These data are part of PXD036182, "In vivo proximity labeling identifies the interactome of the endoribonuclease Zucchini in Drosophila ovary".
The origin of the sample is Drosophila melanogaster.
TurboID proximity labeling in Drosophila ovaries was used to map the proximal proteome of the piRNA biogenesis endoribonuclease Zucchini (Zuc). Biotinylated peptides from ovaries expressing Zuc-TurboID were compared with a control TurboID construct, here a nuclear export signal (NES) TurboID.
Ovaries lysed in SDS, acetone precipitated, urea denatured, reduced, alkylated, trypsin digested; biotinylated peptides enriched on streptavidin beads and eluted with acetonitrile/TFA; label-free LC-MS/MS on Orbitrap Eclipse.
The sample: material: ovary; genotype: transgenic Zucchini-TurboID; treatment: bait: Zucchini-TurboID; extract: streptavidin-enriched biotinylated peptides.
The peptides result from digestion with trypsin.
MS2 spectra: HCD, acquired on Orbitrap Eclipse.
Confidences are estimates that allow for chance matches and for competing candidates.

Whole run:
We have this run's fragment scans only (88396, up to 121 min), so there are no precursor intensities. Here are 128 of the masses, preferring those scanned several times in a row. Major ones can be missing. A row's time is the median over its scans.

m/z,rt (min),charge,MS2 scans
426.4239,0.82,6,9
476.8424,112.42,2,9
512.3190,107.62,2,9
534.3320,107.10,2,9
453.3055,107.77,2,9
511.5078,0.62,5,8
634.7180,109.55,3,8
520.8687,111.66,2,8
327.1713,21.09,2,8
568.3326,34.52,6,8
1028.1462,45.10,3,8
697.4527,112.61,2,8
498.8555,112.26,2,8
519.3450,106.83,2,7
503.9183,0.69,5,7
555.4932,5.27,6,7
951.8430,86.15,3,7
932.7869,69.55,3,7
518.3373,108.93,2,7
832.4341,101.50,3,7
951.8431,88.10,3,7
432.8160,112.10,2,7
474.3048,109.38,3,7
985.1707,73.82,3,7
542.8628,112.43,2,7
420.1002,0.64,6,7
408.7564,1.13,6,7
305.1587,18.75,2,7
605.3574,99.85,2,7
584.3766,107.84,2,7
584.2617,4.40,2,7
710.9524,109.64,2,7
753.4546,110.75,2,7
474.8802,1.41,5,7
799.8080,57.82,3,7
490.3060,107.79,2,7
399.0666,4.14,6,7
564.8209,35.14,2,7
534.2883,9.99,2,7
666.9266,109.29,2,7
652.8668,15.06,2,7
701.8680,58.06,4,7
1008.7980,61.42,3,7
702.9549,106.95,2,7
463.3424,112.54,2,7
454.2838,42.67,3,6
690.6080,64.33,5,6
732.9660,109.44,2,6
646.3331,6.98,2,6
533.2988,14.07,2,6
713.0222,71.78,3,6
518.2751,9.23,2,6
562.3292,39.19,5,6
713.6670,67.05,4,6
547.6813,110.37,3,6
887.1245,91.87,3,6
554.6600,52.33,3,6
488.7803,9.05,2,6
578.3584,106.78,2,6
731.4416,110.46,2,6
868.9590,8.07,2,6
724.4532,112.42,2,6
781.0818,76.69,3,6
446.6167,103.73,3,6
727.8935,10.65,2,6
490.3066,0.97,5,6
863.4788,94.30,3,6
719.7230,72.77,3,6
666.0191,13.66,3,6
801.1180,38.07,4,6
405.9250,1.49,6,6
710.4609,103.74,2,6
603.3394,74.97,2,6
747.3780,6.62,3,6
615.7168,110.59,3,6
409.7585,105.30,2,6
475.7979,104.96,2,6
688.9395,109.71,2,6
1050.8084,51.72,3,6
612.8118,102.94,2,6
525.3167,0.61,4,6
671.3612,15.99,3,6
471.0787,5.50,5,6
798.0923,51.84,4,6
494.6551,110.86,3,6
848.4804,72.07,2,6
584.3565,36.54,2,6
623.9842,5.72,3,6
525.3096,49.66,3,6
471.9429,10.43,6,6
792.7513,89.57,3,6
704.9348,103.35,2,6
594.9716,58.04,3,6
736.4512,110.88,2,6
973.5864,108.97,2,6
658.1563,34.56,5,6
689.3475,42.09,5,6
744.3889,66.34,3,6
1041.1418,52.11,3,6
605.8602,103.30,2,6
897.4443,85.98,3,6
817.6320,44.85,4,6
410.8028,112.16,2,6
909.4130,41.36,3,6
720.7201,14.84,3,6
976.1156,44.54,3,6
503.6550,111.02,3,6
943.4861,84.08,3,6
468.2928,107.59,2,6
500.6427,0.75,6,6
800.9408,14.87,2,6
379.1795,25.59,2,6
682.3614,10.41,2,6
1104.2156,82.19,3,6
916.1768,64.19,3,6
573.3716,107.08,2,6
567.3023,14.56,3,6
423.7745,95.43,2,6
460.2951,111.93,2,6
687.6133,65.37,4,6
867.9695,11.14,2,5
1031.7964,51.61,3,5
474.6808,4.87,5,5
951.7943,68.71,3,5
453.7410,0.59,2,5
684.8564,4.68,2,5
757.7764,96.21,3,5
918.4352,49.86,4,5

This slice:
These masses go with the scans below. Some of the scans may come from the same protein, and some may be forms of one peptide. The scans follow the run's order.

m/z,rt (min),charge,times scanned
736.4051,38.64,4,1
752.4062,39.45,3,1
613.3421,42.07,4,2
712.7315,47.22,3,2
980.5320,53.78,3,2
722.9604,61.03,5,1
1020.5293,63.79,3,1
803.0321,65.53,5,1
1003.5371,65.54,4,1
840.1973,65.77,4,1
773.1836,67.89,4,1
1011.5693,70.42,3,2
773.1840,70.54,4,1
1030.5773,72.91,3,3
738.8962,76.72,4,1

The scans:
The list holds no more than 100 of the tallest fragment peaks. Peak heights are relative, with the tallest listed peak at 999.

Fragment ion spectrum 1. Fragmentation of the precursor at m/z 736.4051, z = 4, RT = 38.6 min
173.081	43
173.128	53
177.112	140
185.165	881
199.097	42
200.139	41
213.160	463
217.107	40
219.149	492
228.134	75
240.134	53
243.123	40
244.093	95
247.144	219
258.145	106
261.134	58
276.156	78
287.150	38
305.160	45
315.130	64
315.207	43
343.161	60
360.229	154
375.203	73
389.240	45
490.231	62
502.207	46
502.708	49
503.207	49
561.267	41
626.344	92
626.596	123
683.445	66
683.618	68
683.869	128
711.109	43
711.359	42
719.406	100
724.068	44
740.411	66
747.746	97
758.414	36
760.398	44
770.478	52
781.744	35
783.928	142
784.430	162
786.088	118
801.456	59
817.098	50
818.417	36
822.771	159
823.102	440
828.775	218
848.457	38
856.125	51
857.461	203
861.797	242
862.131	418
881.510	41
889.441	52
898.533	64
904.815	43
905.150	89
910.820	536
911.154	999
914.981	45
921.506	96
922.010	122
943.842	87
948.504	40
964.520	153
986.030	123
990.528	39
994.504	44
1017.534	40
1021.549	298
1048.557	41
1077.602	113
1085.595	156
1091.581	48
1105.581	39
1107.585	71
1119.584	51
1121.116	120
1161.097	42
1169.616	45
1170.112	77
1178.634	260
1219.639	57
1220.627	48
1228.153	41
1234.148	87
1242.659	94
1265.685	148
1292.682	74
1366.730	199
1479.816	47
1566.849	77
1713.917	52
Marked peaks: 276.156 is y_2, 389.240 is y_3, 801.456 is y_6, 964.520 is y_7, 1077.602 is y_8, 1265.685 is y_10, 1366.730 is y_11, 683.869 is y_11++, 1479.816 is y_12, 740.411 is y_12++, 1566.849 is y_13, 783.928 is y_13++, 1713.917 is y_14, 857.461 is y_14++, 921.506 is y_15++, 986.030 is y_16++, 1021.549 is y_17++, 1085.595 is y_18++, 724.068 is y_18+++, 1121.116 is y_19++, 747.746 is y_19+++, 786.088 is y_20+++, 1242.659 is y_21++, 828.775 is y_21+++, 861.797 is y_22+++, 910.820 is y_23+++, 943.842 is y_24+++, 213.160 is b_2, 360.229 is b_3, 258.145 is y_2-H2O, 784.430 is y_6-NH3, 848.457 is y_14-H2O++, 1169.616 is y_20-H2O++, 1170.112 is y_20-NH3++, 1234.148 is y_21-NH3++, 185.165 is a_2, 200.139 is int AK, 219.149 is int VF-CO, 228.134 is int VQ, 244.093 is int QD, 247.144 is int VF, 315.130 is int QDA, 343.161 is int VQD, 375.203 is int FVQ, 490.231 is int FVQD, 862.131 is y_22+++ isotope, 911.154 is y_23+++ isotope, 922.010 is y_15++ isotope
Proposed sequence: LVFVQDAKAEKFSLTSTLYRQQLEK
Confidence: 0.99
Source protein: Fatty acid synthase (FASN1, B7Z001)

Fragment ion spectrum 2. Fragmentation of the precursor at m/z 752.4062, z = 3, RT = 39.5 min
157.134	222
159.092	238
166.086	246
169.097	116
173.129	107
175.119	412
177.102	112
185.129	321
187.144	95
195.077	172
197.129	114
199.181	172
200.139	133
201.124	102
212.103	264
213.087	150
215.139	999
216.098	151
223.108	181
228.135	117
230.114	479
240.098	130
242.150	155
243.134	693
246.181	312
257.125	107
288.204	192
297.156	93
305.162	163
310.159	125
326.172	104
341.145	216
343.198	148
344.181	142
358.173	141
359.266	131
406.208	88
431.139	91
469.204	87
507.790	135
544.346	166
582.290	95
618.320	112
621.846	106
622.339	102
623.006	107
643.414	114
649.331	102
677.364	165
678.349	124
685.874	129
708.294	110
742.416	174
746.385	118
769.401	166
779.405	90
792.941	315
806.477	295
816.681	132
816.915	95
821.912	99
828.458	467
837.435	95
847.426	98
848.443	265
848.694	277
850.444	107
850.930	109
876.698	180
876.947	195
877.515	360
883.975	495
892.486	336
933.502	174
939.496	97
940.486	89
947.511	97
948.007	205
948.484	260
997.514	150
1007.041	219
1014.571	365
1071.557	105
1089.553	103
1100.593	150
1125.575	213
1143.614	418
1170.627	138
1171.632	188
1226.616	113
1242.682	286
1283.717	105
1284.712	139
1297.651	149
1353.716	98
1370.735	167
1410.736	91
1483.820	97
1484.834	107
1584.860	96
Marked peaks: 246.181 is y_2, 359.266 is y_3, 544.346 is y_5, 643.414 is y_6, 806.477 is y_7, 877.515 is y_8, 1014.571 is y_9, 507.790 is y_9++, 1143.614 is y_10, 1242.682 is y_11, 621.846 is y_11++, 1370.735 is y_12, 685.874 is y_12++, 1483.820 is y_13, 742.416 is y_13++, 1584.860 is y_14, 792.941 is y_14++, 828.458 is y_15++, 892.486 is y_16++, 1007.041 is y_18++, 1071.557 is y_19++, 243.134 is b_2, 344.181 is b_3, 1353.716 is y_12-NH3, 677.364 is y_12-NH3++, 883.975 is y_16-NH3++, 947.511 is y_17-H2O++, 948.007 is y_17-NH3++, 326.172 is b_3-H2O, 582.290 is b_5-H2O, 847.426 is b_15-H2O++, 215.139 is a_2, 157.134 is int AL-CO, 185.129 is int AL, 200.139 is int QV-CO, 212.103 is int TQ-H2O, 228.135 is int QV, 230.114 is int TQ, 242.150 is int LQ, 257.125 is int QQ, 343.198 is int TLQ, 358.173 is int TQQ, 1484.834 is y_13 isotope
Proposed sequence: LETQQATLQVEHAYVNALVK
Confidence: 0.99
Source protein: Fatty acid synthase (FASN1, B7Z001)

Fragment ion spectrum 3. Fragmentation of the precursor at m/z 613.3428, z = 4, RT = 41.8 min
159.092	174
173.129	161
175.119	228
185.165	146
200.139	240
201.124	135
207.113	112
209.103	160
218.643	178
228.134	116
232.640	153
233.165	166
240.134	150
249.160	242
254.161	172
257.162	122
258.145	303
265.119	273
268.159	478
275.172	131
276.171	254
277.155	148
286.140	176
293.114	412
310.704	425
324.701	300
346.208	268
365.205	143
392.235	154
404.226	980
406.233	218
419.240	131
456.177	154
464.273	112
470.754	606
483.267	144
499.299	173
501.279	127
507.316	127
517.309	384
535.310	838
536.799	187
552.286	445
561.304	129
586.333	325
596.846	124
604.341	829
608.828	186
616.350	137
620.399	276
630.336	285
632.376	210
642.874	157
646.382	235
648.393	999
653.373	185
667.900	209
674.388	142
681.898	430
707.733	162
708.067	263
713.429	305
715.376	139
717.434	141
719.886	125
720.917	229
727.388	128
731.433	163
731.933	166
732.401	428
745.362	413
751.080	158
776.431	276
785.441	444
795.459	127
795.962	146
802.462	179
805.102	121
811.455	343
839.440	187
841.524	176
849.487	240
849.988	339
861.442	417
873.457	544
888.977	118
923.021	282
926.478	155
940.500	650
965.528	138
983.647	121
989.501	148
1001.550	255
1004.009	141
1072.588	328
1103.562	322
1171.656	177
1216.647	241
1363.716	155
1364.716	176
Marked peaks: 175.119 is y_1, 404.226 is y_4, 517.309 is y_5, 604.341 is y_6, 732.401 is y_7, 861.442 is y_8, 989.501 is y_9, 499.299 is b_5, 713.429 is b_7, 841.524 is b_8, 596.846 is b_11++, 646.382 is b_12++, 681.898 is b_13++, 731.433 is b_14++, 795.459 is b_15++, 616.350 is b_17+++, 586.333 is y_6-H2O, 715.376 is y_7-NH3, 240.134 is int SLG-H2O, 258.145 is int SLG, 731.933 is b_14++ isotope, 795.962 is b_15++ isotope
Proposed sequence: TGRALLTKFGFVAVQEQSLGATR
Confidence: 0.99
Source protein: Fatty acid synthase (FASN1, B7Z001)

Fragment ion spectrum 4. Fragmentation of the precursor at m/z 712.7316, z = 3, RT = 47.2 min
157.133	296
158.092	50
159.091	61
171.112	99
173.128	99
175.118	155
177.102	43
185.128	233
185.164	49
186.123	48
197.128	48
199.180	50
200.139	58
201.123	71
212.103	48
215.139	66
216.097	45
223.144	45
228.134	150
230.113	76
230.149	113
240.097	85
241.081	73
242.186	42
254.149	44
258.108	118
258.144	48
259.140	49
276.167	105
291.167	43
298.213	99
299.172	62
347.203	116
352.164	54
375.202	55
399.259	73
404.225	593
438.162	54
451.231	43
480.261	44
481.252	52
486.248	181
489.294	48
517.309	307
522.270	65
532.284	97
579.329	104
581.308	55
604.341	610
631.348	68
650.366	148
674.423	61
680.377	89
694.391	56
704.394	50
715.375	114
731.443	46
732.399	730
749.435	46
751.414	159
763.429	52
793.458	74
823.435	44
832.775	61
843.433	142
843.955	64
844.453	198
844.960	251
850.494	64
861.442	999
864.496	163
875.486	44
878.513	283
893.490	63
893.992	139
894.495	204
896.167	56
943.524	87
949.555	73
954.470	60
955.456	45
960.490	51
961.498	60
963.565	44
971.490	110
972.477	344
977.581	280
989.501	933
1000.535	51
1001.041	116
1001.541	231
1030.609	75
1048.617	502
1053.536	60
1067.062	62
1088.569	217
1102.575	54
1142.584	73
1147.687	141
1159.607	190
Relative to scan 3, the neutral mass is about 314.17 Da lighter. The peaks in common include scan 3's y_1, y_4, y_5, y_6, y_7, y_8 and y_9. Shifted by that mass, divided by the ion's charge: that scan's b_5 to 185.128 (b_2 here), b_7 to 399.259 (b_4 here), b_12++ to 489.294 (b_9++ here).
Marked peaks: 175.118 is y_1, 276.167 is y_2, 347.203 is y_3, 404.225 is y_4, 517.309 is y_5, 604.341 is y_6, 732.399 is y_7, 861.442 is y_8, 989.501 is y_9, 1088.569 is y_10, 1159.607 is y_11, 185.128 is b_2, 298.213 is b_3, 399.259 is b_4, 674.423 is b_6, 731.443 is b_7, 878.513 is b_8, 977.581 is b_9, 489.294 is b_9++, 1048.617 is b_10, 1147.687 is b_11, 158.092 is y_1-NH3, 259.140 is y_2-NH3, 715.375 is y_7-NH3, 843.433 is y_8-H2O, 971.490 is y_9-H2O, 972.477 is y_9-NH3, 486.248 is y_9-H2O++, 1142.584 is y_11-NH3, 1030.609 is b_10-H2O, 157.133 is a_2, 171.112 is int VA, 173.128 is int SL-CO, 197.128 is int LT-H2O, 200.139 is int VQ-CO, 201.123 is int SL, 212.103 is int GAT-H2O, 215.139 is int LT, 216.097 is int QS, 228.134 is int VQ, 230.113 is int GAT, 230.149 is int TK, 240.097 is int QE-H2O, 258.108 is int QE, 258.144 is int SLG, 299.172 is int AVQ, 352.164 is int FGF, 375.202 is int GFVA, 451.231 is int FGFV, 480.261 is int KFGF
Proposed sequence: ALLTKFGFVAVQEQSLGATR
Confidence: 0.99
Source protein: Fatty acid synthase (FASN1, B7Z001)

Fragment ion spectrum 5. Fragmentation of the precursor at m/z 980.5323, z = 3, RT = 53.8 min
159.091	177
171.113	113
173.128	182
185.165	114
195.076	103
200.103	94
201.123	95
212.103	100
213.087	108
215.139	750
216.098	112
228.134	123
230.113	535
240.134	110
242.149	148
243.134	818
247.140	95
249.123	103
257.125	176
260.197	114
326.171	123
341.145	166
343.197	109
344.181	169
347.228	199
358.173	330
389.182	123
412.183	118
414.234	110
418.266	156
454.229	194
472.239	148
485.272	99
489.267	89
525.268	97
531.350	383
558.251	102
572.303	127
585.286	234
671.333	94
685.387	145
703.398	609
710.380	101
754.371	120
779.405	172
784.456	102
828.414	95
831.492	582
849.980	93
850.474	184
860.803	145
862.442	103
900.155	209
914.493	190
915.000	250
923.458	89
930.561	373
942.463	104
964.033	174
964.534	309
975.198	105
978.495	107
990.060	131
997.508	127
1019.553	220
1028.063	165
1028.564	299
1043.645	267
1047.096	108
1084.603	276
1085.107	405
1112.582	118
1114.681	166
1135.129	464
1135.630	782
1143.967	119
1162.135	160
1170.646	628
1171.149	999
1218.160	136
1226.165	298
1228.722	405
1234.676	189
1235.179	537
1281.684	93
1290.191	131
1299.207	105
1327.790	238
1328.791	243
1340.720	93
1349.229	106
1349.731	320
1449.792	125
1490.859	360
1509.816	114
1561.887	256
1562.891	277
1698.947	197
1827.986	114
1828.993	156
Relative to scan 2, this peptide measures about 684.38 Da heavier. Shared peaks include scan 2's b_2 and b_3. Moved by the same mass: that scan's y_2 to 930.561 (y_9 here), y_3 to 1043.645 (y_10 here), y_5 to 1228.722 (y_12 here), y_6 to 1327.790 (y_13 here), y_7 to 1490.859 (y_14 here).
Marked peaks: 260.197 is y_2, 347.228 is y_3, 418.266 is y_4, 531.350 is y_5, 703.398 is y_7, 831.492 is y_8, 930.561 is y_9, 1043.645 is y_10, 1114.681 is y_11, 1228.722 is y_12, 1327.790 is y_13, 1490.859 is y_14, 1561.887 is y_15, 1698.947 is y_16, 849.980 is y_16++, 1827.986 is y_17, 914.493 is y_17++, 964.033 is y_18++, 1028.063 is y_19++, 1084.603 is y_20++, 1135.129 is y_21++, 1170.646 is y_22++, 1234.676 is y_23++, 1349.229 is y_25++, 243.134 is b_2, 344.181 is b_3, 472.239 is b_4, 671.333 is b_6, 1112.582 is b_10, 201.123 is y_4-NH3++, 685.387 is y_7-H2O, 343.197 is y_7-H2O++, 1019.553 is y_19-NH3++, 1162.135 is y_22-NH3++, 1226.165 is y_23-NH3++, 1290.191 is y_24-NH3++, 326.171 is b_3-H2O, 454.229 is b_4-H2O, 754.371 is b_7-H2O, 215.139 is a_2, 200.103 is int QA, 212.103 is int TQ-H2O, 228.134 is int QV, 230.113 is int TQ, 242.149 is int LQ, 257.125 is int QQ, 358.173 is int TQQ, 414.234 is int QATL, 850.474 is y_16++ isotope, 915.000 is y_17++ isotope, 964.534 is y_18++ isotope, 1028.564 is y_19++ isotope, 1085.107 is y_20++ isotope, 1135.630 is y_21++ isotope, 1171.149 is y_22++ isotope, 1235.179 is y_23++ isotope, 1328.791 is y_13 isotope, 1349.731 is y_25++ isotope, 1562.891 is y_15 isotope, 1828.993 is y_17 isotope
Proposed sequence: LETQQATLQVEHAYVNALVKGDLASLK
Confidence: 0.99
Source protein: Fatty acid synthase (FASN1, B7Z001)

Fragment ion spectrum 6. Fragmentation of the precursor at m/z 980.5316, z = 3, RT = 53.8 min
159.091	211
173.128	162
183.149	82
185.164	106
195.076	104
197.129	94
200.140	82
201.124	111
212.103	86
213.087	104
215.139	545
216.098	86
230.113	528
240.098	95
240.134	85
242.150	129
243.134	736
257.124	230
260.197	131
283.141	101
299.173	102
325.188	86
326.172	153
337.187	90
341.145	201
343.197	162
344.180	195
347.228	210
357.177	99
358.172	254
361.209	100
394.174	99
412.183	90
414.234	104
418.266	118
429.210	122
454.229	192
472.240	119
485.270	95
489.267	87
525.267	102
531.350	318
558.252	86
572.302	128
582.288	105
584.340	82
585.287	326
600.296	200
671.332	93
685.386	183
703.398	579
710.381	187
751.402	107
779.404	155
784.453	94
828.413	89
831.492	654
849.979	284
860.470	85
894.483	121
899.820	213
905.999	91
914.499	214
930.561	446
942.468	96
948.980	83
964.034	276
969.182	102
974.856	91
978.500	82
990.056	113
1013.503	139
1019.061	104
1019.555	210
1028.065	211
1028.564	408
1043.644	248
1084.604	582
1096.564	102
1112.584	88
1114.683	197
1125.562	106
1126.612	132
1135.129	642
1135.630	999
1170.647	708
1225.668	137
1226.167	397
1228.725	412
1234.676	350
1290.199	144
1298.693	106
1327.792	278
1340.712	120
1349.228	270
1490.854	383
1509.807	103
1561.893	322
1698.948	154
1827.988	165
Same precursor as scan 5 and at about the same time. Recurring here: that scan's y_17++, y_18++, y_19++, y_20++, y_21++, y_22++, y_23++ and y_25++.
Marked peaks: 260.197 is y_2, 347.228 is y_3, 418.266 is y_4, 531.350 is y_5, 703.398 is y_7, 831.492 is y_8, 930.561 is y_9, 1043.644 is y_10, 1114.683 is y_11, 1228.725 is y_12, 1327.792 is y_13, 1490.854 is y_14, 1561.893 is y_15, 1698.948 is y_16, 849.979 is y_16++, 1827.988 is y_17, 914.499 is y_17++, 964.034 is y_18++, 1028.065 is y_19++, 1084.604 is y_20++, 1135.129 is y_21++, 1170.647 is y_22++, 1234.676 is y_23++, 1349.228 is y_25++, 899.820 is y_25+++, 243.134 is b_2, 344.180 is b_3, 472.240 is b_4, 600.296 is b_5, 671.332 is b_6, 1112.584 is b_10, 948.980 is b_17++, 201.124 is y_4-NH3++, 685.386 is y_7-H2O, 343.197 is y_7-H2O++, 1019.061 is y_19-H2O++, 1019.555 is y_19-NH3++, 1126.612 is y_21-NH3++, 1225.668 is y_23-H2O++, 1226.167 is y_23-NH3++, 1290.199 is y_24-NH3++, 326.172 is b_3-H2O, 454.229 is b_4-H2O, 582.288 is b_5-H2O, 215.139 is a_2, 572.302 is a_5, 974.856 is p-NH3+++, 212.103 is int TQ-H2O, 230.113 is int TQ, 242.150 is int LQ, 257.124 is int QQ, 299.173 is int NAL, 357.177 is int QVE, 358.172 is int TQQ, 414.234 is int QATL, 429.210 is int TQQA, 1028.564 is y_19++ isotope, 1135.630 is y_21++ isotope
Proposed sequence: LETQQATLQVEHAYVNALVKGDLASLK
Confidence: 0.99
Source protein: Fatty acid synthase (FASN1, B7Z001)

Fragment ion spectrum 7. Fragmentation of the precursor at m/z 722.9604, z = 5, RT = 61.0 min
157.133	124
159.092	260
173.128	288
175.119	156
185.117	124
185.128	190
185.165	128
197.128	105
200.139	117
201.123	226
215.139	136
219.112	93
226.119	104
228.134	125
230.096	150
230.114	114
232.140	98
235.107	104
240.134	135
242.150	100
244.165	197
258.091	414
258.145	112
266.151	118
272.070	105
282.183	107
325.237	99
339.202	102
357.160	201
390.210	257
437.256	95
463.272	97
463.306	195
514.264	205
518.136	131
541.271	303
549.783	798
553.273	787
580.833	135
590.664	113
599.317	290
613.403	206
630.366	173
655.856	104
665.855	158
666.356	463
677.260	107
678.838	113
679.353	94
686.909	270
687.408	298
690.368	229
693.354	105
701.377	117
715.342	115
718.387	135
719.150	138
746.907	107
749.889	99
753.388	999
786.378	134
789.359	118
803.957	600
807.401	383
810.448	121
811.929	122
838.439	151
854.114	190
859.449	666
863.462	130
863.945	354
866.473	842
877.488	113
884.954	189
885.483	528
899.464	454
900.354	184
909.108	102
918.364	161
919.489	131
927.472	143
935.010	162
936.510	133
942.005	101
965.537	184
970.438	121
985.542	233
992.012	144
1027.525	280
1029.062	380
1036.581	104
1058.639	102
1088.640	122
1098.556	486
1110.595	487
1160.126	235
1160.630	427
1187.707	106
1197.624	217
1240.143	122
Marked peaks: 197.128 is y_5+++, 580.833 is y_10++, 630.366 is y_11++, 686.909 is y_12++, 803.957 is y_14++, 885.483 is y_15++, 590.664 is y_15+++, 935.010 is y_16++, 985.542 is y_17++, 1029.062 is y_18++, 1110.595 is y_19++, 1160.126 is y_20++, 1240.143 is y_21++, 859.449 is y_22+++, 677.260 is b_5, 258.145 is y_2-H2O, 918.364 is b_8-H2O, 357.160 is int VPC(+57.02), 159.092 is imm. W, 687.408 is y_12++ isotope, 1160.630 is y_20++ isotope
Proposed sequence: WTMEEASTVPC(+57.02)VYSTVYYALVVRGQMKKGEK
Confidence: 0.90
Source protein: Fatty acid synthase (FASN1, B7Z001)

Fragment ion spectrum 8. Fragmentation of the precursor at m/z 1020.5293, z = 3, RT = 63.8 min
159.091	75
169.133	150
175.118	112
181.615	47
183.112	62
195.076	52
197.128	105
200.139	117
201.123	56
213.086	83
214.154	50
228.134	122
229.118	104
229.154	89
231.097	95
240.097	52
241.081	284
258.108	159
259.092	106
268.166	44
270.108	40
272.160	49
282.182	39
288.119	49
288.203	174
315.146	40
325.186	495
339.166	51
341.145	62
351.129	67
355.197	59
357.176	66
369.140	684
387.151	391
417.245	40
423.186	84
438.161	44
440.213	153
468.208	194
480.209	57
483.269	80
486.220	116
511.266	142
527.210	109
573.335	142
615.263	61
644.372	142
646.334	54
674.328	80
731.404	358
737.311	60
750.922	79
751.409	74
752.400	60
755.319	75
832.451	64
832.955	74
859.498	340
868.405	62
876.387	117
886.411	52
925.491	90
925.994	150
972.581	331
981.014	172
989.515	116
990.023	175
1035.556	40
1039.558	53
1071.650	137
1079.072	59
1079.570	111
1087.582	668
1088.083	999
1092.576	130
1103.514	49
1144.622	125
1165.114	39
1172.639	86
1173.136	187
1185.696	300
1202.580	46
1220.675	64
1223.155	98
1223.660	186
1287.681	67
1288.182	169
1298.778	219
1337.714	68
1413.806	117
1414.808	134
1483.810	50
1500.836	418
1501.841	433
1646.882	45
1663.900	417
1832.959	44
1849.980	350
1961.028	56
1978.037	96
Marked peaks: 175.118 is y_1, 288.203 is y_2, 417.245 is y_3, 573.335 is y_5, 644.372 is y_6, 731.404 is y_7, 859.498 is y_8, 972.581 is y_9, 1071.650 is y_10, 1185.696 is y_11, 1298.778 is y_12, 1413.806 is y_13, 1500.836 is y_14, 750.922 is y_14++, 1663.900 is y_15, 832.451 is y_15++, 1849.980 is y_16, 925.491 is y_16++, 1978.037 is y_17, 989.515 is y_17++, 1087.582 is y_19++, 1172.639 is y_21++, 1223.155 is y_22++, 1287.681 is y_23++, 259.092 is b_2, 387.151 is b_3, 486.220 is b_4, 615.263 is b_5, 886.411 is b_8, 1483.810 is y_14-NH3, 1646.882 is y_15-NH3, 1832.959 is y_16-NH3, 981.014 is y_17-NH3++, 1079.072 is y_19-NH3++, 241.081 is b_2-H2O, 369.140 is b_3-H2O, 468.208 is b_4-H2O, 755.319 is b_7-H2O, 868.405 is b_8-H2O, 231.097 is a_2, 169.133 is int PV-CO, 197.128 is int PV, 200.139 is int QV-CO, 201.123 is int VE-CO, 228.134 is int QV, 229.118 is int VE, 240.097 is int EQ-H2O, 258.108 is int EQ, 268.166 is int GLP, 270.108 is int ETG-H2O, 272.160 is int TGL, 288.119 is int ETG, 315.146 is int QW, 325.186 is int PVQ, 339.166 is int EQV-H2O, 357.176 is int EQV, 511.266 is int PVQW, 674.328 is int PVQWY, 159.091 is imm. W, 832.955 is y_15++ isotope, 925.994 is y_16++ isotope, 990.023 is y_17++ isotope, 1079.570 is y_19-NH3++ isotope, 1088.083 is y_19++ isotope, 1173.136 is y_21++ isotope, 1223.660 is y_22++ isotope, 1288.182 is y_23++ isotope, 1414.808 is y_13 isotope, 1501.841 is y_14 isotope
Proposed sequence: EEQVETGLPVQWYSDINVIKSAGVELR
Confidence: 0.99
Source protein: Fatty acid synthase (FASN1, B7Z001)

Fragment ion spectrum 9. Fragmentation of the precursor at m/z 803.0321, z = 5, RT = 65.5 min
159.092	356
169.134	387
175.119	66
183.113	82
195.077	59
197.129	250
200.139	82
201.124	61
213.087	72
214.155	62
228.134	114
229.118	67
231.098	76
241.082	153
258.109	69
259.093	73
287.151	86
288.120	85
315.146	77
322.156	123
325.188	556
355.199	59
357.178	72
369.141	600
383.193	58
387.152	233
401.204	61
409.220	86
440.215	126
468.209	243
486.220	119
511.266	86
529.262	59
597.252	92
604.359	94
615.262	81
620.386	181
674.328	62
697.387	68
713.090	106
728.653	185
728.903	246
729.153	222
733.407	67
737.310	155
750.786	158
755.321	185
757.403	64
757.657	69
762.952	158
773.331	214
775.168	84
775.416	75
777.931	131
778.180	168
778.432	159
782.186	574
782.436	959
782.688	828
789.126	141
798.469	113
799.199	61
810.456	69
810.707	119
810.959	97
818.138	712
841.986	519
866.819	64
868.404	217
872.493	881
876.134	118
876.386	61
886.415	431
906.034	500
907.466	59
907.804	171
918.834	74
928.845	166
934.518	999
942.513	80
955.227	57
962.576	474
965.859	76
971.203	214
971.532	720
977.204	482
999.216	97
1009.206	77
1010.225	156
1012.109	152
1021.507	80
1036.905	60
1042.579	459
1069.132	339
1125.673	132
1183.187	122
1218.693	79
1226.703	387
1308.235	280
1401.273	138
Relative to scan 8, this peptide measures about 951.56 Da heavier. Shared peaks include scan 8's b_2, b_3, b_4, b_5, b_8 and y_1. Moved by the same mass, divided by the ion's charge: that scan's y_14++ to 1226.703 (y_23++ here), y_15++ to 1308.235 (y_24++ here), y_16++ to 1401.273 (y_25++ here).
Marked peaks: 175.119 is y_1, 620.386 is y_11++, 762.952 is y_14++, 798.469 is y_15++, 841.986 is y_16++, 906.034 is y_17++, 604.359 is y_17+++, 962.576 is y_18++, 1012.109 is y_19++, 1069.132 is y_20++, 713.090 is y_20+++, 1125.673 is y_21++, 750.786 is y_21+++, 1183.187 is y_22++, 789.126 is y_22+++, 1226.703 is y_23++, 818.138 is y_23+++, 1308.235 is y_24++, 872.493 is y_24+++, 1401.273 is y_25++, 934.518 is y_25+++, 977.204 is y_26+++, 1010.225 is y_27+++, 1042.579 is y_28+++, 259.093 is b_2, 387.152 is b_3, 486.220 is b_4, 615.262 is b_5, 773.331 is b_7, 886.415 is b_8, 241.082 is b_2-H2O, 369.141 is b_3-H2O, 468.209 is b_4-H2O, 597.252 is b_5-H2O, 755.321 is b_7-H2O, 868.404 is b_8-H2O, 231.098 is a_2, 169.134 is int PV-CO, 197.129 is int PV, 200.139 is int KA, 201.124 is int VE-CO, 228.134 is int QV, 229.118 is int VE, 258.109 is int EQ, 287.151 is int QW-CO, 288.120 is int ETG, 315.146 is int QW, 325.188 is int PVQ, 357.178 is int EQV, 401.204 is int ETGL, 511.266 is int PVQW, 674.328 is int PVQWY, 159.092 is imm. W
Proposed sequence: EEQVETGLPVQWYSDINVIKSAGVELRGLKANLAQR
Confidence: 0.99
Source protein: Fatty acid synthase (FASN1, B7Z001)

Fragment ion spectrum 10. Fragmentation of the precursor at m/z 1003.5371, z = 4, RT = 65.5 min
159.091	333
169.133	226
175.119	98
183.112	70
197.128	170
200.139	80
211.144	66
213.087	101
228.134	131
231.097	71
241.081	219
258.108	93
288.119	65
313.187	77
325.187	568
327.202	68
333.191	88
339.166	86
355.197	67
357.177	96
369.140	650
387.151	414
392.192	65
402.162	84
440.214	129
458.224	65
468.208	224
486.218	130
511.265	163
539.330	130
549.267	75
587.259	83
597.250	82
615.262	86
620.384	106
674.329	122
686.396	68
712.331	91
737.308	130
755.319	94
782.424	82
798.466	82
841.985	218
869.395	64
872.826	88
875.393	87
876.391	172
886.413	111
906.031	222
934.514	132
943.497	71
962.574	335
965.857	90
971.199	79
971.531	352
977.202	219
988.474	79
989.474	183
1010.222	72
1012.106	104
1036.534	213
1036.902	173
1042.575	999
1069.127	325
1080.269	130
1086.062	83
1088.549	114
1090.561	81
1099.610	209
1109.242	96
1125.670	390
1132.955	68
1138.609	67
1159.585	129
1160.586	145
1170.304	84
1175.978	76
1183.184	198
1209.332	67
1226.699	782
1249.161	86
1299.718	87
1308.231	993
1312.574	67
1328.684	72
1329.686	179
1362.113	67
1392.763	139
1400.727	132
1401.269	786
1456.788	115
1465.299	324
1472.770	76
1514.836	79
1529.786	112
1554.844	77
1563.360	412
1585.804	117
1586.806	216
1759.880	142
The same neutral mass as scan 9, in a different charge state and at about the same time. Recurring here: that scan's y_22++, y_23++, y_24++, y_25++, y_25+++, y_26+++, y_27+++ and y_28+++.
Marked peaks: 175.119 is y_1, 620.384 is y_11++, 798.466 is y_15++, 841.985 is y_16++, 906.031 is y_17++, 962.574 is y_18++, 1012.106 is y_19++, 1069.127 is y_20++, 1125.670 is y_21++, 1183.184 is y_22++, 1226.699 is y_23++, 1308.231 is y_24++, 1401.269 is y_25++, 934.514 is y_25+++, 1465.299 is y_26++, 977.202 is y_26+++, 1514.836 is y_27++, 1010.222 is y_27+++, 1563.360 is y_28++, 1042.575 is y_28+++, 1080.269 is y_29+++, 1132.955 is y_31+++, 1175.978 is y_32+++, 387.151 is b_3, 486.218 is b_4, 615.262 is b_5, 886.413 is b_8, 1299.718 is y_24-NH3++, 1392.763 is y_25-NH3++, 1456.788 is y_26-NH3++, 1554.844 is y_28-NH3++, 241.081 is b_2-H2O, 369.140 is b_3-H2O, 468.208 is b_4-H2O, 597.250 is b_5-H2O, 755.319 is b_7-H2O, 231.097 is a_2, 458.224 is a_4, 169.133 is int PV-CO, 197.128 is int PV, 200.139 is int KA, 211.144 is int LP, 228.134 is int QV, 258.108 is int EQ, 288.119 is int ETG, 313.187 is int LAQ, 325.187 is int PVQ, 327.202 is int INV, 339.166 is int EQV-H2O, 357.177 is int EQV, 511.265 is int PVQW, 674.329 is int PVQWY, 159.091 is imm. W
Proposed sequence: EEQVETGLPVQWYSDINVIKSAGVELRGLKANLAQR
Confidence: 0.99
Source protein: Fatty acid synthase (FASN1, B7Z001)
Probable co-eluting peptide: SGAGFGGAAGLAVLYYTDWK/2 at m/z 1002.50, with 333.191 is y_2, 549.267 is y_4, 712.331 is y_5, 875.393 is y_6, 988.474 is y_7, 1328.684 is y_11

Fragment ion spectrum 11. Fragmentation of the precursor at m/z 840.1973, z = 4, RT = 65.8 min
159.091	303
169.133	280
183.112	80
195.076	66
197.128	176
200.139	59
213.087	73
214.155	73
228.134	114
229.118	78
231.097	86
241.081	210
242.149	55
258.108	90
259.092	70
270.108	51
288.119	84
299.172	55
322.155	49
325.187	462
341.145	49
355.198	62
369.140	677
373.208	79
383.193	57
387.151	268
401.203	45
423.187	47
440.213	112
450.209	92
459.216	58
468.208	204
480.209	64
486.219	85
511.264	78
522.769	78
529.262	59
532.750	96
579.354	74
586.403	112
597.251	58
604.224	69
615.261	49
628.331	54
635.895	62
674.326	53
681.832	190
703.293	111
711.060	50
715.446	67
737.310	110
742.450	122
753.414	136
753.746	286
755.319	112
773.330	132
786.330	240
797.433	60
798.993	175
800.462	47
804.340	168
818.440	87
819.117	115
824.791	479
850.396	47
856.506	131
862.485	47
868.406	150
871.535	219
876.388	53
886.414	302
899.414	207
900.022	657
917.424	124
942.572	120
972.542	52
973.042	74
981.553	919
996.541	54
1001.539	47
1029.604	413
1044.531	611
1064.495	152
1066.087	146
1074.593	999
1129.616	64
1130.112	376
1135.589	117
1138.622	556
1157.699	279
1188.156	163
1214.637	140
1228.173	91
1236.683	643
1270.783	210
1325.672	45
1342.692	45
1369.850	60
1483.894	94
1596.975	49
Compared with scan 8, the neutral mass is about 298.19 Da heavier. The peaks in common include scan 8's b_2, b_3, b_4, b_5 and b_8. Moved by the same mass: scan 8's y_2 to 586.403 (y_5 here), y_3 to 715.446 (y_6 here), y_5 to 871.535 (y_8 here), y_6 to 942.572 (y_9 here), y_7 to 1029.604 (y_10 here).
Marked peaks: 586.403 is y_5, 715.446 is y_6, 871.535 is y_8, 942.572 is y_9, 1029.604 is y_10, 1157.699 is y_11, 579.354 is y_11++, 1270.783 is y_12, 635.895 is y_12++, 1369.850 is y_13, 1483.894 is y_14, 742.450 is y_14++, 1596.975 is y_15, 798.993 is y_15++, 856.506 is y_16++, 900.022 is y_17++, 981.553 is y_18++, 1074.593 is y_19++, 1138.622 is y_20++, 1188.156 is y_21++, 1236.683 is y_22++, 824.791 is y_22+++, 862.485 is y_23+++, 259.092 is b_2, 387.151 is b_3, 486.219 is b_4, 615.261 is b_5, 773.330 is b_7, 886.414 is b_8, 972.542 is y_18-H2O++, 973.042 is y_18-NH3++, 1066.087 is y_19-NH3++, 1129.616 is y_20-H2O++, 1130.112 is y_20-NH3++, 1228.173 is y_22-NH3++, 241.081 is b_2-H2O, 369.140 is b_3-H2O, 468.208 is b_4-H2O, 597.251 is b_5-H2O, 755.319 is b_7-H2O, 868.406 is b_8-H2O, 231.097 is a_2, 169.133 is int PV-CO, 197.128 is int PV, 200.139 is int QV-CO, 228.134 is int QV, 229.118 is int VE, 258.108 is int EQ, 270.108 is int ETG-H2O, 288.119 is int ETG, 325.187 is int PVQ, 401.203 is int ETGL, 511.264 is int PVQW, 674.326 is int PVQWY, 159.091 is imm. W
Proposed sequence: EEQVETGLPVQWYSDINVIKSAGVELRGLK
Confidence: 0.99
Source protein: Fatty acid synthase (FASN1, B7Z001)

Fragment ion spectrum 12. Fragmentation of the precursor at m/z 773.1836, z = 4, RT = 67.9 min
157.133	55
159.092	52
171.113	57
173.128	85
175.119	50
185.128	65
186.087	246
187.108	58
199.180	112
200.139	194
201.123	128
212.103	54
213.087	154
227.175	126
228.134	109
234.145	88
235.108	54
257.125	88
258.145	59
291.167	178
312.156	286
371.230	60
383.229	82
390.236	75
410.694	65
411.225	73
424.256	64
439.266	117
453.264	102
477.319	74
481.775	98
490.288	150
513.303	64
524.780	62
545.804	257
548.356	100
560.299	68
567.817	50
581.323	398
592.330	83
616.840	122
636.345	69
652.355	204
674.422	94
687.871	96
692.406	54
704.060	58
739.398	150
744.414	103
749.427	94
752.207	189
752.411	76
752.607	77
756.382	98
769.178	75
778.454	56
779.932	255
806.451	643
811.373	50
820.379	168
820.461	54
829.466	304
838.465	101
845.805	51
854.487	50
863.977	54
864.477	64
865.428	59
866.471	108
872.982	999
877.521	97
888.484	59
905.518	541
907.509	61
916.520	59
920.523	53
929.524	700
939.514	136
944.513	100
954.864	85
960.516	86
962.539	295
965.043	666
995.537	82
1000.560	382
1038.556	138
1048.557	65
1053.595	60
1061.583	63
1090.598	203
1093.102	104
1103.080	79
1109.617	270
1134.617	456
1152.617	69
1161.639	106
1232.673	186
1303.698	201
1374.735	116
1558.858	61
Marked peaks: 234.145 is y_2, 291.167 is y_3, 390.236 is y_4, 592.330 is y_6, 739.398 is y_7, 838.465 is y_8, 939.514 is y_9, 1109.617 is y_11, 1303.698 is y_12, 652.355 is y_12++, 1374.735 is y_13, 687.871 is y_13++, 744.414 is y_14++, 1558.858 is y_15, 779.932 is y_15++, 829.466 is y_16++, 872.982 is y_17++, 929.524 is y_18++, 965.043 is y_19++, 1000.560 is y_20++, 1093.102 is y_22++, 227.175 is b_2, 477.319 is b_4, 548.356 is b_5, 692.406 is b_7, 749.427 is b_8, 806.451 is b_9, 905.518 is b_10, 453.264 is b_10++, 962.539 is b_11, 481.775 is b_11++, 1090.598 is b_12, 545.804 is b_12++, 1161.639 is b_13, 581.323 is b_13++, 1232.673 is b_14, 616.840 is b_14++, 187.108 is y_4-NH3++, 820.461 is y_8-H2O, 411.225 is y_8-NH3++, 863.977 is y_17-H2O++, 864.477 is y_17-NH3++, 920.523 is y_18-H2O++, 199.180 is a_2, 778.454 is a_9, 877.521 is a_10, 157.133 is int AI-CO, 171.113 is int VA, 173.128 is int IS-CO, 185.128 is int AI, 186.087 is int GQ, 201.123 is int IS, 257.125 is int GQA, 258.145 is int SVA, 371.230 is int AISV
Proposed sequence: ILIHAGSGGVGQAAISVALAH(+57.02)GLTVFTTVGSK
Confidence: 0.75
Source protein: Fatty acid synthase (FASN1, B7Z001), if the peptide is right

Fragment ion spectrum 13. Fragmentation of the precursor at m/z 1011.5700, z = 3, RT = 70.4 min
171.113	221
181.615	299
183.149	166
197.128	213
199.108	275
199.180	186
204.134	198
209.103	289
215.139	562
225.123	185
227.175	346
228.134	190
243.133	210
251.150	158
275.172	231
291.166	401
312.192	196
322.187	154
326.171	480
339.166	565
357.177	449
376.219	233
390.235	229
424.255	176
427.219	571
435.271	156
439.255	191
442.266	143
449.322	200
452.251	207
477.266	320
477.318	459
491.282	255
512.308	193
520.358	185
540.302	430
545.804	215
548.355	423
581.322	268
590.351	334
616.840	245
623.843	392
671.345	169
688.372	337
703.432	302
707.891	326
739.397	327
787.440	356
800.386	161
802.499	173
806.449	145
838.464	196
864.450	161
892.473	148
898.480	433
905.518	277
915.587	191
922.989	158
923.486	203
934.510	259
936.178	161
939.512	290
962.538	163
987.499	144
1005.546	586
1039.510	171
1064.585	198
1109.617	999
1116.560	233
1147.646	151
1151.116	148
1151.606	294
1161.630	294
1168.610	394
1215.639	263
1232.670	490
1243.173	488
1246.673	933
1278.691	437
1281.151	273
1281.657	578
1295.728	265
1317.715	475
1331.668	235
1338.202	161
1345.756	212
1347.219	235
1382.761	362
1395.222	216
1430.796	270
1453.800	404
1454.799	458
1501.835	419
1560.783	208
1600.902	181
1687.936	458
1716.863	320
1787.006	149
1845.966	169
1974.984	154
Marked peaks: 291.166 is y_3, 390.235 is y_4, 491.282 is y_5, 739.397 is y_7, 838.464 is y_8, 939.512 is y_9, 1109.617 is y_11, 1246.673 is y_12, 623.843 is y_12++, 1317.715 is y_13, 1430.796 is y_14, 1501.835 is y_15, 1600.902 is y_16, 1687.936 is y_17, 1064.585 is y_22++, 1243.173 is y_27++, 1278.691 is y_28++, 1347.219 is y_29++, 898.480 is y_29+++, 936.178 is y_30+++, 227.175 is b_2, 477.318 is b_4, 548.355 is b_5, 806.449 is b_9, 905.518 is b_10, 962.538 is b_11, 545.804 is b_12++, 1161.630 is b_13, 581.322 is b_13++, 1232.670 is b_14, 616.840 is b_14++, 1345.756 is b_15, 1787.006 is b_20, 1147.646 is b_25++, 1215.639 is b_14-NH3, 707.891 is b_16-H2O++, 199.180 is a_2, 449.322 is a_4, 520.358 is a_5, 171.113 is int VA, 197.128 is int LT-H2O, 209.103 is int HA, 215.139 is int LT, 251.150 is int IH, 322.187 is int IHA, 435.271 is int LIHA
Proposed sequence: ILIHAGSGGVGQAAISVALAHGLTVFTTVGSK
Confidence: 0.99
Source protein: Fatty acid synthase (FASN1, B7Z001)
Probable co-eluting peptide: TPIDLMEGTVC(+57.02)C(+57.02)SIASGADHLVILTTAGK/3 at m/z 1010.84, with 199.108 is b_2, 204.134 is y_2, 275.172 is y_3, 312.192 is b_3, 376.219 is y_4, 427.219 is b_4, 477.266 is y_5, 540.302 is b_5, 590.351 is y_6, 671.345 is b_6, 703.432 is y_7, 800.386 is b_7, 802.499 is y_8, 915.587 is y_9, 1295.728 is y_13, 1382.761 is y_14, 1453.800 is y_15

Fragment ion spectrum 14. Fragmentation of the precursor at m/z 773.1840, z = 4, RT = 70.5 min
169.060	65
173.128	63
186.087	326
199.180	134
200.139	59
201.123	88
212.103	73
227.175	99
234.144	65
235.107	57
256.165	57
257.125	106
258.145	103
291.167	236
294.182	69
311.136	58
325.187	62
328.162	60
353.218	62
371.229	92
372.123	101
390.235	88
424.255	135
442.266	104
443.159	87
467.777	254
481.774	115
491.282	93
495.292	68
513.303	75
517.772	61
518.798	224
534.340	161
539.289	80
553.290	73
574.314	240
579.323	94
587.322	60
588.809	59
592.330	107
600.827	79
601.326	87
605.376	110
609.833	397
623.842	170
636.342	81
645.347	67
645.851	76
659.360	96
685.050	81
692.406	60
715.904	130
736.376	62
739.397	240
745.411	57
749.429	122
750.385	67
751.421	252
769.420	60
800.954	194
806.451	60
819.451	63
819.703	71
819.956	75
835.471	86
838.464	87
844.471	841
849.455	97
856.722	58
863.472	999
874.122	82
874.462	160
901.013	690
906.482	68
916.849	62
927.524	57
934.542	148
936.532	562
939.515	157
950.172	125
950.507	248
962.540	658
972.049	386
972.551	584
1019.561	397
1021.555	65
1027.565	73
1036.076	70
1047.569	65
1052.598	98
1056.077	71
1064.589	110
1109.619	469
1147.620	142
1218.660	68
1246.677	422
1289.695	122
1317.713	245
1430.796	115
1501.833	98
Against scan 13, this peptide measures about 57.02 Da heavier. Shared peaks include that scan's y_9, y_11, y_12, y_12++, y_13, y_14, y_15 and y_22++. Shifted by that mass: that scan's b_4 to 534.340, b_5 to 605.376, b_9 to 863.472, b_10 to 962.540, b_11 to 1019.561.
Marked peaks: 234.144 is y_2, 291.167 is y_3, 390.235 is y_4, 491.282 is y_5, 592.330 is y_6, 739.397 is y_7, 838.464 is y_8, 939.515 is y_9, 1052.598 is y_10, 1109.619 is y_11, 1246.677 is y_12, 623.842 is y_12++, 1317.713 is y_13, 659.360 is y_13++, 1430.796 is y_14, 715.904 is y_14++, 1501.833 is y_15, 751.421 is y_15++, 800.954 is y_16++, 844.471 is y_17++, 901.013 is y_18++, 936.532 is y_19++, 972.049 is y_20++, 1036.076 is y_21++, 1064.589 is y_22++, 227.175 is b_2, 534.340 is b_4, 605.376 is b_5, 749.429 is b_7, 806.451 is b_8, 863.472 is b_9, 962.540 is b_10, 481.774 is b_10++, 1019.561 is b_11, 1147.620 is b_12, 574.314 is b_12++, 1218.660 is b_13, 609.833 is b_13++, 1289.695 is b_14, 645.347 is b_14++, 745.411 is b_16++, 835.471 is y_17-H2O++, 927.524 is y_19-H2O++, 1027.565 is y_21-NH3++, 1056.077 is y_22-NH3++, 600.827 is b_13-H2O++, 636.342 is b_14-H2O++, 199.180 is a_2, 934.542 is a_10, 173.128 is int IS-CO, 186.087 is int GQ, 201.123 is int IS, 256.165 is int AAI, 257.125 is int GQA, 258.145 is int SVA, 328.162 is int GQAA, 371.229 is int AISV, 601.326 is b_13-H2O++ isotope, 645.851 is b_14++ isotope, 972.551 is y_20++ isotope
Proposed sequence: ILIH(+57.02)AGSGGVGQAAISVALAHGLTVFTTVGSK
Confidence: 0.65
Source protein: Fatty acid synthase (FASN1, B7Z001), if the peptide is right

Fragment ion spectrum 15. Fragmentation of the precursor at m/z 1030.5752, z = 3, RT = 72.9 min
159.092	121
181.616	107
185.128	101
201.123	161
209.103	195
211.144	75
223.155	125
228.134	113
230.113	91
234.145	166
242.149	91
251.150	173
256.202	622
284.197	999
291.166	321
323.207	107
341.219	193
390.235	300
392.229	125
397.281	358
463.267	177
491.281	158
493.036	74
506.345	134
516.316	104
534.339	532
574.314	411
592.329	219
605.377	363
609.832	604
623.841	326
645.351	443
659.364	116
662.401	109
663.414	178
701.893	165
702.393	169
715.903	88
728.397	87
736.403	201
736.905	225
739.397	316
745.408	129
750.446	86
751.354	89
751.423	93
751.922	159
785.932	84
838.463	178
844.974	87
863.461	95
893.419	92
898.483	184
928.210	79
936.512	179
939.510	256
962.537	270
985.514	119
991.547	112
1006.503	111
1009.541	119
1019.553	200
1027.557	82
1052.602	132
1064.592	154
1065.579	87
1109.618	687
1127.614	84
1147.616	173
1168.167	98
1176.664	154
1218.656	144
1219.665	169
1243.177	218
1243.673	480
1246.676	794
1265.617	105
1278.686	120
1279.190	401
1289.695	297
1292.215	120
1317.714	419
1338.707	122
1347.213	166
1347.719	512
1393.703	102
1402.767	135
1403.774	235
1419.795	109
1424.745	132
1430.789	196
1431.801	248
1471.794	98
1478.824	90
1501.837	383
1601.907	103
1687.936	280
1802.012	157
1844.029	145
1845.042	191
Relative to scan 13, the neutral mass is about 57.02 Da heavier. The peaks in common include that scan's y_14, y_15, y_17, y_22++, y_27++, y_28++, y_29++ and y_29+++. Moved by the same mass: that scan's b_2 to 284.197, b_4 to 534.339, b_5 to 605.377, b_10 to 962.537, b_11 to 1019.553.
Marked peaks: 234.145 is y_2, 291.166 is y_3, 390.235 is y_4, 491.281 is y_5, 592.329 is y_6, 739.397 is y_7, 838.463 is y_8, 939.510 is y_9, 1052.602 is y_10, 1109.618 is y_11, 1246.676 is y_12, 623.841 is y_12++, 1317.714 is y_13, 659.364 is y_13++, 1430.789 is y_14, 715.903 is y_14++, 1501.837 is y_15, 751.423 is y_15++, 1687.936 is y_17, 1064.592 is y_22++, 1243.177 is y_27++, 1278.686 is y_28++, 1347.213 is y_29++, 898.483 is y_29+++, 1403.774 is y_30++, 284.197 is b_2, 397.281 is b_3, 534.339 is b_4, 605.377 is b_5, 662.401 is b_6, 962.537 is b_10, 1019.553 is b_11, 1147.616 is b_12, 574.314 is b_12++, 1218.656 is b_13, 609.832 is b_13++, 1289.695 is b_14, 645.351 is b_14++, 1402.767 is b_15, 701.893 is b_15++, 745.408 is b_16++, 1844.029 is b_20, 1027.557 is y_21-NH3++, 1338.707 is y_29-NH3++, 1471.794 is b_16-H2O, 736.403 is b_16-H2O++, 785.932 is b_17-H2O++, 1419.795 is b_30-H2O++, 256.202 is a_2, 506.345 is a_4, 185.128 is int AI, 201.123 is int IS, 209.103 is int HA, 223.155 is int IH-CO, 251.150 is int IH, 702.393 is b_15++ isotope, 736.905 is b_16-H2O++ isotope, 751.922 is y_15++ isotope, 1219.665 is b_13 isotope, 1243.673 is y_27++ isotope, 1347.719 is y_29++ isotope, 1431.801 is y_14 isotope, 1845.042 is b_20 isotope
Proposed sequence: (+57.02)-ILIHAGSGGVGQAAISVALAHGLTVFTTVGSK
Confidence: 0.60
Source protein: Fatty acid synthase (FASN1, B7Z001), if the peptide is right

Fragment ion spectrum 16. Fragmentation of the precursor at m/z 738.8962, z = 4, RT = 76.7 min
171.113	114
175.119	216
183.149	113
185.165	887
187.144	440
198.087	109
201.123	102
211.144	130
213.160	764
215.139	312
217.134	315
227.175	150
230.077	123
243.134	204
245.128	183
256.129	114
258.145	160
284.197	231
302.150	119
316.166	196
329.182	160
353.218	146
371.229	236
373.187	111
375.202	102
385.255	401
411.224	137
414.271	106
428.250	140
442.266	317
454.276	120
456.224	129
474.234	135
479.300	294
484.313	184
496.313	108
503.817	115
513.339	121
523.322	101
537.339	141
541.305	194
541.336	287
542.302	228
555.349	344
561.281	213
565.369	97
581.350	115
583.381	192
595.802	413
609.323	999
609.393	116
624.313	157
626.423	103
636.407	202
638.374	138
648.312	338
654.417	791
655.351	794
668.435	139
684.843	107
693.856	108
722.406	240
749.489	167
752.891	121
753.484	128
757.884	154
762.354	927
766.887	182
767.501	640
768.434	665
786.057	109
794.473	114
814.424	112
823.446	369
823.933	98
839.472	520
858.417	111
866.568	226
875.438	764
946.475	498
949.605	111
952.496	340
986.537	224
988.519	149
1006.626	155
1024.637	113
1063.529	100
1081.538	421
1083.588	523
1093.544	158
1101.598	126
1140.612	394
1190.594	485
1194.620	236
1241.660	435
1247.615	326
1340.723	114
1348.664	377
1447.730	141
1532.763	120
Marked peaks: 411.224 is y_3, 609.323 is y_5, 722.406 is y_6, 823.446 is y_7, 952.496 is y_8, 1081.538 is y_9, 1194.620 is y_10, 215.139 is b_2, 1532.763 is b_14, 766.887 is b_14++, 1063.529 is y_9-H2O, 684.843 is b_13-NH3++, 757.884 is b_14-H2O++, 814.424 is b_15-H2O++, 187.144 is a_2
Proposed sequence: TLENSIASIRENGFLILEETLPTYTK
Confidence: 0.90
Source protein: Fatty acid synthase (FASN1, B7Z001)

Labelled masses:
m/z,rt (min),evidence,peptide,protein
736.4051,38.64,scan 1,LVFVQDAKAEKFSLTSTLYRQQLEK,FASN1
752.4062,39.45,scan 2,LETQQATLQVEHAYVNALVK,FASN1
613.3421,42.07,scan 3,TGRALLTKFGFVAVQEQSLGATR,FASN1
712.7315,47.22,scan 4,ALLTKFGFVAVQEQSLGATR,FASN1
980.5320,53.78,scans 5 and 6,LETQQATLQVEHAYVNALVKGDLASLK,FASN1
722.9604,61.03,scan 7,WTMEEASTVPC(+57.02)VYSTVYYALVVRGQMKKGEK,FASN1
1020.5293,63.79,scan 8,EEQVETGLPVQWYSDINVIKSAGVELR,FASN1
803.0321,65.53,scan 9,EEQVETGLPVQWYSDINVIKSAGVELRGLKANLAQR,FASN1
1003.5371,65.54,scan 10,EEQVETGLPVQWYSDINVIKSAGVELRGLKANLAQR,FASN1
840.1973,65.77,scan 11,EEQVETGLPVQWYSDINVIKSAGVELRGLK,FASN1
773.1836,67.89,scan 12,ILIHAGSGGVGQAAISVALAH(+57.02)GLTVFTTVGSK (uncertain),"FASN1, if the peptide is right"
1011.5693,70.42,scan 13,ILIHAGSGGVGQAAISVALAHGLTVFTTVGSK,FASN1
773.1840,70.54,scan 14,ILIH(+57.02)AGSGGVGQAAISVALAHGLTVFTTVGSK (uncertain),"FASN1, if the peptide is right"
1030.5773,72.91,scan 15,(+57.02)-ILIHAGSGGVGQAAISVALAHGLTVFTTVGSK (uncertain),"FASN1, if the peptide is right"
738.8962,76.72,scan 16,TLENSIASIRENGFLILEETLPTYTK,FASN1

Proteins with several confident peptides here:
- Scans 1, 2, 3, 4, 5, 6, 7, 8, 9, 10, 11, 13 and 16: 11 peptides of Fatty acid synthase (FASN1, B7Z001). These scans cover residues 1205-1240, 1379-1427, 1503-1527, 1547-1573 and 1669-1731 of its 2540 residues. Scans 12, 14 and 15 may belong here too.